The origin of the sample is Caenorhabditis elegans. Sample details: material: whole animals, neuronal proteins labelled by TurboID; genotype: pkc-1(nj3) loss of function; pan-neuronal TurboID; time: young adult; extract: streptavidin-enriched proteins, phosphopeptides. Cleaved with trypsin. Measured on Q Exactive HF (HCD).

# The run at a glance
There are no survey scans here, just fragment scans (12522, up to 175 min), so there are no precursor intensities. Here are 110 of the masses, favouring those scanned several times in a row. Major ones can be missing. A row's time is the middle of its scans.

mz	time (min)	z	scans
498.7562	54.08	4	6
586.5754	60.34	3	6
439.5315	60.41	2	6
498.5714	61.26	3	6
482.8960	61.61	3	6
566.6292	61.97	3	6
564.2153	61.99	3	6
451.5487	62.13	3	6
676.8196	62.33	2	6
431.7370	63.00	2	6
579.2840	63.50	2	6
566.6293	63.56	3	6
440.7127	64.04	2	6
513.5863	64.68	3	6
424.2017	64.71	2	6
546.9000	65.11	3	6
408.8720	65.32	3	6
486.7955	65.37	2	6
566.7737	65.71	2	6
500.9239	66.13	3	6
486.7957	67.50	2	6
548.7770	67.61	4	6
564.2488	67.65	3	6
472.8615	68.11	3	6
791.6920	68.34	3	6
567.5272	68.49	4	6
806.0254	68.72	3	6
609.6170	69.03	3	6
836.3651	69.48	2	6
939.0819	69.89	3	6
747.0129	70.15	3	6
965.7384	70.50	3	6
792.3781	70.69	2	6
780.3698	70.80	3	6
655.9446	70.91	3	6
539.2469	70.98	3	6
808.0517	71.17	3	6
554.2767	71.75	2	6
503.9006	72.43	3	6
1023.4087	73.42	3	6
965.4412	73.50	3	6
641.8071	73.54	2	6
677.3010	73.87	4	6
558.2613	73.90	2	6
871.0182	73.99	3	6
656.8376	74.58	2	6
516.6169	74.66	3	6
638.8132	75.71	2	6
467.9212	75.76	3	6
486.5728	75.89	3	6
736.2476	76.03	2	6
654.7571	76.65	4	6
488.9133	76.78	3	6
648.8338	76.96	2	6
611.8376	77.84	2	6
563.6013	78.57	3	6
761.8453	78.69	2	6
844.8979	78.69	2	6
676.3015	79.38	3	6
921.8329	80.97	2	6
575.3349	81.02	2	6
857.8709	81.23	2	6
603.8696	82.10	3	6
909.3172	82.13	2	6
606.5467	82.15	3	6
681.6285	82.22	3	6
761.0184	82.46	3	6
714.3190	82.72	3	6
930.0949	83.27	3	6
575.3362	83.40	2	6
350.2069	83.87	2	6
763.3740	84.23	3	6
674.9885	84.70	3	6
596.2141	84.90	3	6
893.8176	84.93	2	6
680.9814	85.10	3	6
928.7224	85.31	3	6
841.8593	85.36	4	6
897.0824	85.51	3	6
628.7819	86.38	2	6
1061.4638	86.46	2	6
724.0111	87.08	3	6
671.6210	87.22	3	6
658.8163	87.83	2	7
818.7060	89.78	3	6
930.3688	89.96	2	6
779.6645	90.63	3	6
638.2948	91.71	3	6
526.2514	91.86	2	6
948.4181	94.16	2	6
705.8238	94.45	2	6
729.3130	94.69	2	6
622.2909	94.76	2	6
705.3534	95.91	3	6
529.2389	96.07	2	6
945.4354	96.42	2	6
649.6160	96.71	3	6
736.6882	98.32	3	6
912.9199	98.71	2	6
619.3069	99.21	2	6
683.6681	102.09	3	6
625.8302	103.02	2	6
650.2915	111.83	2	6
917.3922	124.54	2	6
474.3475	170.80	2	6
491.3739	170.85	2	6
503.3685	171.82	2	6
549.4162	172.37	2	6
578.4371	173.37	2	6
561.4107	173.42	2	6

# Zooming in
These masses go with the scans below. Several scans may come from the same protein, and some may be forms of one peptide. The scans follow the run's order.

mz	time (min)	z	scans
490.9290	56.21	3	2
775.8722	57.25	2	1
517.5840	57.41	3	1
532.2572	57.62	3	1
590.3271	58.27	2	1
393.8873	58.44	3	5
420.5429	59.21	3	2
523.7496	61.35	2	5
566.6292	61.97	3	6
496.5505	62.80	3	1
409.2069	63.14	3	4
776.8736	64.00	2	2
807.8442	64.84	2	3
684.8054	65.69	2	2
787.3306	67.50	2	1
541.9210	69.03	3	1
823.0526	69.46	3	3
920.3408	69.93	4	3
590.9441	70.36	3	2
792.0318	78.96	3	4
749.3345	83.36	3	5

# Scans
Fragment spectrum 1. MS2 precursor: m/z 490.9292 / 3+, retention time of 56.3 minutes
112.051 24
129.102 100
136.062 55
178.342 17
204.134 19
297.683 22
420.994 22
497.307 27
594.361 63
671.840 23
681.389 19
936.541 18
Possible sequences:
1. KPAKS[+79.9663]PTSPPPVGK	medium, 80%
2. KPAKSPTS[+79.9663]PPPVGK	very low, 5%
Interpreted peaks for the first candidate:
  129.10 y1-H2O
  204.13 y2
  297.68 y6 2+
  497.31 y5
  594.36 y6
  671.84 y13 2+
  681.39 y7

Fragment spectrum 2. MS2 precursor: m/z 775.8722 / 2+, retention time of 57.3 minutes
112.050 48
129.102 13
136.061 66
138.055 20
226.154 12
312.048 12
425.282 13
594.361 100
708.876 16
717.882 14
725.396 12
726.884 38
Possible sequences:
1. KPAKS[+79.9663]PTS[+79.9663]PPPVGK	low, 55%
Interpreted peaks:
  129.10 y1-H2O
  226.15 b2
  425.28 b4
  594.36 y6
  726.88 prec-H3PO4 2+

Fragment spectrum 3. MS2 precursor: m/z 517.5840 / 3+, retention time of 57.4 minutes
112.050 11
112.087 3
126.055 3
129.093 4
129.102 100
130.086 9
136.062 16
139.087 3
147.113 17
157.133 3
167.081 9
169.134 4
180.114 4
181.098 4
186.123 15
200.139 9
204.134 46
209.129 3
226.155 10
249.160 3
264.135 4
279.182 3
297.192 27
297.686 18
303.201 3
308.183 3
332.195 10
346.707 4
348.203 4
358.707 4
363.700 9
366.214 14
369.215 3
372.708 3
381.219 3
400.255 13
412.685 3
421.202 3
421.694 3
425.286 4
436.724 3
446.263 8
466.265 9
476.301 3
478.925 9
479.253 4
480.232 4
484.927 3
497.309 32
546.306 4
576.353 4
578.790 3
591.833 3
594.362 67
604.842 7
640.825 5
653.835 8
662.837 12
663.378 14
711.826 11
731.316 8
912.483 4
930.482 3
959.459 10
Possible sequences:
1. KPAKS[+79.9663]PTS[+79.9663]PPPVGK	high, 99%
Interpreted peaks:
  129.10 y1-H2O
  130.09 y1-NH3
  147.11 y1
  186.12 y2-H2O
  200.14 int. AK
  204.13 y2
  209.13 b2-NH3
  226.16 b2
  249.16 y5 2+
  279.18 b3-H2O
  297.19 b3
  297.69 y6 2+
  303.20 y3
  332.20 y7-H3PO4 2+
  346.71 b7-H3PO4 2+
  400.26 y4
  425.29 b4
  480.23 y9 2+
  484.93 prec-H3PO4 3+
  497.31 y5
  578.79 y11-H3PO4 2+
  594.36 y6
  653.84 b13-H3PO4 2+
  662.84 y13-H3PO4 2+
  663.38 y7-H3PO4
  711.83 y13 2+
  959.46 y9

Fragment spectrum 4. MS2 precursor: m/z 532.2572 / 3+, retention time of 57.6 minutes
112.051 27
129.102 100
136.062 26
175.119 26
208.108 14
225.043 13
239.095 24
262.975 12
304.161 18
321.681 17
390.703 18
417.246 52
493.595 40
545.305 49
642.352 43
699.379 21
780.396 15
Possible sequences:
1. TKRPESSS[+79.9663]PQLER	medium, 70%
2. TKRPESS[+79.9663]SPQLER	very low, 20%
Interpreted peaks for the first candidate:
  175.12 y1
  304.16 y2
  321.68 y5 2+
  417.25 y3
  545.31 y4
  642.35 y5
  699.38 b6

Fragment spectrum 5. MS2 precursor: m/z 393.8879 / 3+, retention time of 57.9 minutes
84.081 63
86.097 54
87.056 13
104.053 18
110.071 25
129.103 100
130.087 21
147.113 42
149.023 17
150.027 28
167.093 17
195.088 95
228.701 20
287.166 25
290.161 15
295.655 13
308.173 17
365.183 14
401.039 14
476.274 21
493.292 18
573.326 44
Possible sequences:
1. GHLGKNPSLEK	high, 99%
Interpreted peaks:
  84.08 imm(K-NH3)
  86.10 imm(L/I)
  87.06 imm(N)
  110.07 imm(H)
  129.10 y1-H2O
  130.09 y1-NH3
  147.11 y1
  167.09 a2
  195.09 b2
  287.17 y5 2+
  290.16 b3-H2O
  295.66 b6-NH3 2+
  308.17 b3
  476.27 y4
  493.29 b5
  573.33 y5

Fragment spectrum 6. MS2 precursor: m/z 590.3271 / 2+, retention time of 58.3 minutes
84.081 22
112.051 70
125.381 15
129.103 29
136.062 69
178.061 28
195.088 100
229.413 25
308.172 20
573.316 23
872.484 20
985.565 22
Possible sequences:
1. GHLGKNPSLEK	fairly high, 90%
Interpreted peaks:
  84.08 imm(K-NH3)
  129.10 y1-H2O
  195.09 b2
  308.17 b3
  872.48 y8
  985.57 y9

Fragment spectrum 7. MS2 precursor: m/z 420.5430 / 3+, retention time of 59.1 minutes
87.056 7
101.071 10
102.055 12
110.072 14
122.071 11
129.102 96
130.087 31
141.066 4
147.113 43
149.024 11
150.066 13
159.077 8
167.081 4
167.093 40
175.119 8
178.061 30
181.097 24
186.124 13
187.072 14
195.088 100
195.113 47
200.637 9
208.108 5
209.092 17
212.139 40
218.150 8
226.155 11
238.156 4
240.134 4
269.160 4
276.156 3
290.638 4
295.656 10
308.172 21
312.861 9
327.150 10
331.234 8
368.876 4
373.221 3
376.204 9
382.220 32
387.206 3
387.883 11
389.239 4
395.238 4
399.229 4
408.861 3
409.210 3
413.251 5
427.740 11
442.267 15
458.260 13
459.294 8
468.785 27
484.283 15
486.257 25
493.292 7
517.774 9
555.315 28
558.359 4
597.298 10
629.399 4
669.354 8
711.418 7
Compared with scan 5, this peptide measures about 79.97 Da heavier. Recurring here: scan 5's b2, b3, b5 and y1. Shifted by that mass, divided by the ion's charge: that scan's y5 2+ to 327.15.
Possible sequences:
1. GHLGKNPS[+79.9663]LEK	high, 99%
Interpreted peaks:
  87.06 imm(N)
  102.06 imm(E)
  110.07 imm(H)
  129.10 y1-H2O
  130.09 y1-NH3
  147.11 y1
  167.09 a2
  195.09 b2
  276.16 y2
  295.66 b6-NH3 2+
  308.17 b3
  327.15 y5 2+
  387.21 b8-H3PO4 2+
  387.88 prec-H3PO4 3+
  389.24 y3
  399.23 y7-H3PO4 2+
  413.25 int. LGKN
  427.74 y8-H3PO4 2+
  458.26 y4-H3PO4
  484.28 y9-H3PO4 2+
  493.29 b5
  555.32 y5-H3PO4
  669.35 y6-H3PO4

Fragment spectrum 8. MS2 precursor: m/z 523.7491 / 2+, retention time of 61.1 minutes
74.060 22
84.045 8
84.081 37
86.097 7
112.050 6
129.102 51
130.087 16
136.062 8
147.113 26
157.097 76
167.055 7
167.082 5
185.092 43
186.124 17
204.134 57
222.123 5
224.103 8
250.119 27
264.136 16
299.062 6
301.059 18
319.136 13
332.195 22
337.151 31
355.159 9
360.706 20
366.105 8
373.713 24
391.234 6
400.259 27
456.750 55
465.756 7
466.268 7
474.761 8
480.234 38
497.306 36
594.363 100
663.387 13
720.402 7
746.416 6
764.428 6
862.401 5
Compared with scan 3, this peptide measures about 504.25 Da lighter. Shared peaks include scan 3's y1, y2, y4, y5, y6 and y9 2+.
Possible sequences:
1. SPTS[+79.9663]PPPVGK	high, 98%
Interpreted peaks:
  74.06 imm(T)
  84.08 imm(K-NH3)
  129.10 y1-H2O
  130.09 y1-NH3
  147.11 y1
  157.10 a2
  167.08 b2-H2O
  185.09 b2
  186.12 y2-H2O
  204.13 y2
  332.20 y7-H3PO4 2+
  355.16 b4-H3PO4
  366.11 int. PTS[+79.9663]
  391.23 int. PPPV
  400.26 y4
  474.76 prec-H3PO4 2+
  480.23 y9 2+
  497.31 y5
  594.36 y6
  663.39 y7-H3PO4
  764.43 y8-H3PO4
  862.40 y8

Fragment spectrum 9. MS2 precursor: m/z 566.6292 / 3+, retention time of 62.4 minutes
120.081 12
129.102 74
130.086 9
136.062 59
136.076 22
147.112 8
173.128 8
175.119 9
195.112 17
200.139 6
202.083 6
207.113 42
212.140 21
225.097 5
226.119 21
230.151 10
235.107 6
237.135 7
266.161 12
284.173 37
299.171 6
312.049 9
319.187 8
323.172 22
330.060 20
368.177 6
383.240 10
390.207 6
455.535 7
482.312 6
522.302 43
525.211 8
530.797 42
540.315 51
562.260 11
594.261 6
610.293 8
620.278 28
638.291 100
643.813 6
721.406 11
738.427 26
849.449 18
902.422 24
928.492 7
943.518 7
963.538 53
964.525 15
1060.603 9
Possible sequences:
1. KAS[+79.9663]GTLPPQQQVVHK	fairly high, 90%
2. KASGT[+79.9663]LPPQQQVVHK	very low, 10%
Interpreted peaks for the first candidate:
  129.10 y1-H2O
  130.09 y1-NH3
  147.11 y1
  195.11 int. PP
  200.14 b2
  226.12 int. PQ
  237.14 int. VH
  266.16 y2-H2O
  284.17 y2
  319.19 b7-H3PO4 2+
  323.17 int. PPQ
  368.18 b7 2+
  383.24 y3
  482.31 y4
  525.21 b5
  530.80 y9 2+
  540.32 b6-H3PO4
  610.29 a6
  620.28 b6-H2O
  638.29 b6
  721.41 y6-NH3
  738.43 y6
  849.45 y7-NH3
  963.54 y8
  1060.60 y9

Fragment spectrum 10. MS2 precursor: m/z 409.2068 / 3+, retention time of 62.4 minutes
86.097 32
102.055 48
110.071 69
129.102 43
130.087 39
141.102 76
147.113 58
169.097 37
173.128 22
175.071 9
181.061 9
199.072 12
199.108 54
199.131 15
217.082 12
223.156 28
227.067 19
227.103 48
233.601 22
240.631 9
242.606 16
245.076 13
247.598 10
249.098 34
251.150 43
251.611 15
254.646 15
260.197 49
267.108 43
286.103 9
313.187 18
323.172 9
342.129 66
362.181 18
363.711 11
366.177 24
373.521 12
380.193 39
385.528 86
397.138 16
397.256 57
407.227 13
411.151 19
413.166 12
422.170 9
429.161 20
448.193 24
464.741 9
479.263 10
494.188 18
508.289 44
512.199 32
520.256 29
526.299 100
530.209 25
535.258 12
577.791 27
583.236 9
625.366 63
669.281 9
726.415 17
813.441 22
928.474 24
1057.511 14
Possible sequences:
1. APEDSTVEHIK	high, 99%
Interpreted peaks:
  86.10 imm(L/I)
  102.06 imm(E)
  110.07 imm(H)
  129.10 y1-H2O
  130.09 y1-NH3
  141.10 a2
  147.11 y1
  169.10 b2
  199.11 int. PE-CO
  199.13 y3 2+
  217.08 int. ED-CO
  223.16 int. HI-CO
  227.07 int. ED-H2O
  227.10 int. PE
  245.08 int. ED
  249.10 int. EH-H2O
  251.15 int. HI
  254.65 y4-H2O 2+
  260.20 y2
  267.11 int. EH
  313.19 y5 2+
  342.13 int. PED
  362.18 int. EHI-H2O
  363.71 y6 2+
  366.18 int. VEH
  380.19 int. EHI
  385.53 y10 3+
  397.26 y3
  407.23 y7 2+
  413.17 b4
  429.16 int. PEDS
  464.74 y8 2+
  479.26 int. VEHI
  508.29 y4-H2O
  520.26 y9-H2O 2+
  526.30 y4
  530.21 int. PEDST
  577.79 y10 2+
  583.24 b6-H2O
  625.37 y5
  726.42 y6
  813.44 y7
  928.47 y8
  1057.51 y9

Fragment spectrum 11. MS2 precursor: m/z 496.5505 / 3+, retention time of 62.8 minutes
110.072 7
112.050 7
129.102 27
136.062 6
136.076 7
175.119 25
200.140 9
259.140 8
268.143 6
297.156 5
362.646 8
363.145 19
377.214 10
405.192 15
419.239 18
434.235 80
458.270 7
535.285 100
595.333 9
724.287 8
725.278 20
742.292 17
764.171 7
Possible sequences:
1. QKDDAS[+79.9663]DITGTTR	fairly high, 90%
Interpreted peaks:
  175.12 y1
  259.14 y2-NH3
  268.14 y5 2+
  377.21 y3
  434.24 y4
  535.29 y5
  742.29 b7-H3PO4

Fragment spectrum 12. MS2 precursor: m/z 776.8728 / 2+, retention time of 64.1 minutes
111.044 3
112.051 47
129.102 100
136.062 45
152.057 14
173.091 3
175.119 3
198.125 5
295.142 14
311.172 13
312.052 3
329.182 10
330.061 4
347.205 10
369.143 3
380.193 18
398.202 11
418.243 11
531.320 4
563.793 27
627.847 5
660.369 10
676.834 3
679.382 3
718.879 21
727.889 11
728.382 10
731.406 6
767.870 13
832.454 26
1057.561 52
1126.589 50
Possible sequences:
1. EAKS[+79.9663]PQTAEIAATR	high, 99%
Interpreted peaks:
  173.09 a2
  175.12 y1
  311.17 b3-H2O
  329.18 b3
  347.21 y3
  398.20 b4-H3PO4
  418.24 y4
  531.32 y5
  563.79 y11-H3PO4 2+
  627.85 y12-H3PO4 2+
  660.37 y6
  676.83 y12 2+
  727.89 prec-H3PO4 2+
  731.41 y7
  767.87 prec-H2O 2+
  832.45 y8
  1057.56 y10
  1126.59 y11-H3PO4

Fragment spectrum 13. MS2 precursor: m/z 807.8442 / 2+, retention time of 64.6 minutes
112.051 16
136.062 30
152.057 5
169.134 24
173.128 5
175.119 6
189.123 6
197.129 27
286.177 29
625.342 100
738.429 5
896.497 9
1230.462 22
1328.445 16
Possible sequences:
1. TDS[+79.9663]GDYGTLPPQQR	low, 40%
2. T[+79.9663]DSGDYGTLPPQQR	very low, 25%
3. TDSGDY[+79.9663]GTLPPQQR	very low, 25%
Interpreted peaks for the first candidate:
  175.12 y1
  625.34 y5
  738.43 y6
  896.50 y8

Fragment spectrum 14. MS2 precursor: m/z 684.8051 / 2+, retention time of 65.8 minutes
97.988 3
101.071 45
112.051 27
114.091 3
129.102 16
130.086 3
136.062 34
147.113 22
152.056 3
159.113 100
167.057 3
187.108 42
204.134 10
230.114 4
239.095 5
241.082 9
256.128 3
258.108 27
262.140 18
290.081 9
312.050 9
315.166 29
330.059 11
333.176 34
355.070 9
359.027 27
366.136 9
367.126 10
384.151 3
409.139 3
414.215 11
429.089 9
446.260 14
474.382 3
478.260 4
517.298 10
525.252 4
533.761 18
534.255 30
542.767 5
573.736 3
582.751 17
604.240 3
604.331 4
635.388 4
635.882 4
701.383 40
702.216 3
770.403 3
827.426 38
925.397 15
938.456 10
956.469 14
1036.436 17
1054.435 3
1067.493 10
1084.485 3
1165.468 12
Possible sequences:
1. SVQEGS[+79.9663]PSAIADK	high, 99%
Interpreted peaks:
  101.07 imm(Q)
  129.10 y1-H2O
  130.09 y1-NH3
  147.11 y1
  159.11 a2
  187.11 b2
  230.11 int. QE-CO
  256.13 int. PSA
  258.11 int. QE
  262.14 y2
  315.17 b3
  333.18 y3
  414.22 y9-H3PO4 2+
  446.26 y4
  517.30 y5
  542.77 y11-H3PO4 2+
  582.75 y11-H2O 2+
  604.33 y6
  701.38 y7
  770.40 y8-H3PO4
  827.43 y9-H3PO4
  925.40 y9
  938.46 b10-H3PO4
  956.47 y10-H3PO4
  1036.44 b10
  1054.44 y10
  1165.47 y11-NH3

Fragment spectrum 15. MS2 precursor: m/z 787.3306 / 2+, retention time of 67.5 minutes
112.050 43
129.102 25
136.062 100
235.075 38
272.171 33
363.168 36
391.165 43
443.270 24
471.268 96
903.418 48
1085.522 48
Possible sequences:
1. M[+15.9949]SGVIS[+79.9663]PDGSSSTPR	fairly high, 90%
Interpreted peaks:
  235.08 b2
  272.17 y2
  363.17 a4
  391.17 b4
  903.42 y9
  1085.52 y11-H3PO4

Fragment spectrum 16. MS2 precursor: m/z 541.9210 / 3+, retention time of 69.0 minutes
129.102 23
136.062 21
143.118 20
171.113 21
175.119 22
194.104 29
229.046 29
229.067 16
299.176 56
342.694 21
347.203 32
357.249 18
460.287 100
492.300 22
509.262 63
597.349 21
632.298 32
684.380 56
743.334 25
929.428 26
Possible sequences:
1. S[+79.9663]TDRETAVSHLTAR	low, 50%
2. STDRET[+79.9663]AVSHLTAR	very low, 20%
3. ST[+79.9663]DRETAVSHLTAR	very low, 20%
Interpreted peaks for the first candidate:
  143.12 int. AV-CO
  171.11 int. AV
  175.12 y1
  299.18 y5 2+
  342.69 y6 2+
  347.20 y3
  460.29 y4
  509.26 prec-H3PO4 3+
  597.35 y5
  684.38 y6
  743.33 b7-H3PO4
  929.43 b9-H3PO4

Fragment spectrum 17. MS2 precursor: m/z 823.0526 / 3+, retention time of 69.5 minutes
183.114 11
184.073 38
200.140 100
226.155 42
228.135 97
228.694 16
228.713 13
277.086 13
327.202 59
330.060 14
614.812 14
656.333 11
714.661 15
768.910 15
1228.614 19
Possible sequences:
1. NLVM[+15.9949]EETPKT[+79.9663]PEQEKEQNVK	fairly high, 85%
Interpreted peaks:
  200.14 a2
  226.16 int. PK
  228.14 b2
  277.09 int. M[+15.9949]E
  327.20 b3
  614.81 y10 2+
  656.33 y11-H3PO4 2+
  768.91 y13-H3PO4 2+
  1228.61 y10

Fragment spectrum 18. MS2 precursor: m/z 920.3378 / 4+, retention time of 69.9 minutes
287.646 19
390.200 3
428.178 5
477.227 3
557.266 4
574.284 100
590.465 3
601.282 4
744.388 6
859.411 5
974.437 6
Possible sequences:
1. EKDLDES[+79.9663]DDM[+15.9949]TENEDHDEM[+15.9949]ANEDDGIPSNEK	low, 40%
2. EKDLDESDDM[+15.9949]T[+79.9663]ENEDHDEM[+15.9949]ANEDDGIPSNEK	very low, 20%
Interpreted peaks for the first candidate:
  287.65 y5 2+
  390.20 y3
  428.18 int. PSNE
  477.23 y4
  557.27 y5-NH3
  574.28 y5
  601.28 b5
  744.39 y7
  859.41 y8
  974.44 y9

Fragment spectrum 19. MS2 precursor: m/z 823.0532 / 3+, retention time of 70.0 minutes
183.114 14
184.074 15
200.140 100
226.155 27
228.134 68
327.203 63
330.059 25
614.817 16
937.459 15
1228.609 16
Possible sequences:
1. NLVM[+15.9949]EET[+79.9663]PKTPEQEKEQNVK	low, 40%
2. NLVM[+15.9949]EETPKT[+79.9663]PEQEKEQNVK	very low, 20%
Interpreted peaks for the first candidate:
  200.14 a2
  226.16 int. PK
  228.13 b2
  327.20 b3
  614.82 y10 2+
  1228.61 y10

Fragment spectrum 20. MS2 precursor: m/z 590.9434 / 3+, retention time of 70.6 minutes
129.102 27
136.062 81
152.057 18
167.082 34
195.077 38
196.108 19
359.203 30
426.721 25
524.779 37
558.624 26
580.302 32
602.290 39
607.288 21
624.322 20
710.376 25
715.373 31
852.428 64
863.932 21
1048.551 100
Possible sequences:
1. SS[+79.9663]PTAAQPVHIQDSPR	medium, 70%
2. S[+79.9663]SPTAAQPVHIQDSPR	very low, 20%
Interpreted peaks for the first candidate:
  359.20 y3
  426.72 y7 2+
  524.78 y9 2+
  580.30 y10-NH3 2+
  602.29 y5
  624.32 y11 2+
  710.38 y13 2+
  715.37 y6
  852.43 y7
  1048.55 y9

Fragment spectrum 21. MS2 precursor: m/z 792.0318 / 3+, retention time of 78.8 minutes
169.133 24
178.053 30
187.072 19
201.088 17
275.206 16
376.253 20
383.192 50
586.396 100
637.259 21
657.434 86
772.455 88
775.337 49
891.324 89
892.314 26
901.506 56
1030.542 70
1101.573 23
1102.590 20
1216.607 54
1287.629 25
Possible sequences:
1. VS[+79.9663]SAHEEAPVADAEEDAPLTKK	low, 55%
2. VSS[+79.9663]AHEEAPVADAEEDAPLTKK	low, 40%
Interpreted peaks for the first candidate:
  187.07 int. AD
  201.09 int. EA
  275.21 y2
  376.25 y3
  383.19 int. PVAD
  586.40 y5
  637.26 b12 2+
  657.43 y6
  772.46 y7
  891.32 b8
  901.51 y8
  1030.54 y9
  1101.57 y10
  1216.61 y11
  1287.63 y12

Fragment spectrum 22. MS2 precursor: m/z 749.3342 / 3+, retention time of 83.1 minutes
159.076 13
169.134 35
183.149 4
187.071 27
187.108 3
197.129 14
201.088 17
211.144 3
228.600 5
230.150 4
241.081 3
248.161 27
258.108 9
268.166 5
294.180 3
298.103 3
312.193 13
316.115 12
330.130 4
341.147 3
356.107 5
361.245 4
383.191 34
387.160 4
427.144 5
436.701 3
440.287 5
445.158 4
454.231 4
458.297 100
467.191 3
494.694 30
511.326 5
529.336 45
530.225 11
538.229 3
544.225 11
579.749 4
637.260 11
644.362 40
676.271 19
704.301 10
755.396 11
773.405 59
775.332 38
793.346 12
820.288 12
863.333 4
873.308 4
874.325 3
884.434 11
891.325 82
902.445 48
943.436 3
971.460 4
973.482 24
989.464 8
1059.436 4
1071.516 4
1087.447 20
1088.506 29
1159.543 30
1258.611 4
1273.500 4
Possible sequences:
1. VSS[+79.9663]AHEEAPVADAEEDAPLTK	fairly high, 90%
2. VS[+79.9663]SAHEEAPVADAEEDAPLTK	very low, 10%
Interpreted peaks for the first candidate:
  159.08 int. AD-CO
  169.13 int. PV-CO
  183.15 int. PL-CO
  187.07 int. AD
  187.11 b2
  197.13 int. PV
  201.09 int. EA
  211.14 int. PL
  230.15 y2-H2O
  248.16 y2
  258.11 int. ADA
  268.17 int. APV
  294.18 int. PLT-H2O
  298.10 int. DAE-H2O
  312.19 int. PLT
  316.12 int. DAE
  330.13 int. EEA
  361.25 y3
  383.19 int. PVAD
  440.29 y4-H2O
  445.16 int. DAEE
  454.23 int. PVADA
  458.30 y4
  467.19 int. AHEE
  494.69 b9 2+
  511.33 y5-H2O
  529.34 y5
  544.23 b10 2+
  579.75 b11 2+
  637.26 b12 2+
  644.36 y6
  755.40 y7-H2O
  773.41 y7
  793.35 b8-H3PO4
  820.29 b7
  863.33 a8
  873.31 b8-H2O
  884.43 y8-H2O
  891.33 b8
  902.45 y8
  973.48 y9
  989.46 b10-H3PO4
  1087.45 b10
  1088.51 y10
  1159.54 y11
  1258.61 y12
  1273.50 b12

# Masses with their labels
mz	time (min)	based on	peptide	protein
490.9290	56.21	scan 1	KPAKS[+79.9663]PTSPPPVGK (site uncertain)	a variant or close relative of unc-73
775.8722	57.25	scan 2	KPAKS[+79.9663]PTS[+79.9663]PPPVGK (uncertain)	a variant or close relative of unc-73, if the peptide is right
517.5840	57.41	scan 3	KPAKS[+79.9663]PTS[+79.9663]PPPVGK	a variant or close relative of unc-73
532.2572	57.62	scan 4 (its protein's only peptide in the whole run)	TKRPESSS[+79.9663]PQLER (site uncertain)	ell-1 (rests on one peptide)
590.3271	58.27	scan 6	GHLGKNPSLEK	rplp-0
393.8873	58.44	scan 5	GHLGKNPSLEK	rplp-0
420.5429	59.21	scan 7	GHLGKNPS[+79.9663]LEK	rplp-0
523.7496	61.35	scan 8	SPTS[+79.9663]PPPVGK	a variant or close relative of unc-73
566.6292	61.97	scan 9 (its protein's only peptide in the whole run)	KAS[+79.9663]GTLPPQQQVVHK (site uncertain)	ral-1 (rests on one peptide)
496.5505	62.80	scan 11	QKDDAS[+79.9663]DITGTTR	lpd-3
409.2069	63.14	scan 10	APEDSTVEHIK	mccc-1
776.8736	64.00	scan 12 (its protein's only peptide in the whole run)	EAKS[+79.9663]PQTAEIAATR	srpa-72 (rests on one peptide)
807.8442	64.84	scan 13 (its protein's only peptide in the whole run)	TDS[+79.9663]GDYGTLPPQQR (site uncertain)	toca-1 (rests on one peptide)
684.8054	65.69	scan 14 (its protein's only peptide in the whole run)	SVQEGS[+79.9663]PSAIADK	tbc-16 (rests on one peptide)
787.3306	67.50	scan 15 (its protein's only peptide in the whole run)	M[+15.9949]SGVIS[+79.9663]PDGSSSTPR	pix-1 (rests on one peptide)
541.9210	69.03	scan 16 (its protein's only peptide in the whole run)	S[+79.9663]TDRETAVSHLTAR (site uncertain)	F26F2.7 (rests on one peptide)
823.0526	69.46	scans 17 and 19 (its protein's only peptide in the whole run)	NLVM[+15.9949]EETPKT[+79.9663]PEQEKEQNVK	swsn-3 (rests on one peptide)
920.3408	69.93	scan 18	EKDLDES[+79.9663]DDM[+15.9949]TENEDHDEM[+15.9949]ANEDDGIPSNEK (only a guess)	tps-1, if the peptide is right
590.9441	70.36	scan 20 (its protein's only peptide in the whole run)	SS[+79.9663]PTAAQPVHIQDSPR (site uncertain)	alp-1 (rests on one peptide)
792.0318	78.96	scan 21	VS[+79.9663]SAHEEAPVADAEEDAPLTKK (site uncertain)	T28D9.1
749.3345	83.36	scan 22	VSS[+79.9663]AHEEAPVADAEEDAPLTK (site uncertain)	T28D9.1

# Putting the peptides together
- Scans 1, 3 and 8: 2 peptides of Triple functional domain protein (unc-73, H2KYM4) or of its close relatives. Scan 2 may belong here too.
- Scans 21 and 22: 2 peptides of Uncharacterized protein T28D9.1 (T28D9.1, Q10020). These scans cover residues 87-108 of its 129 residues.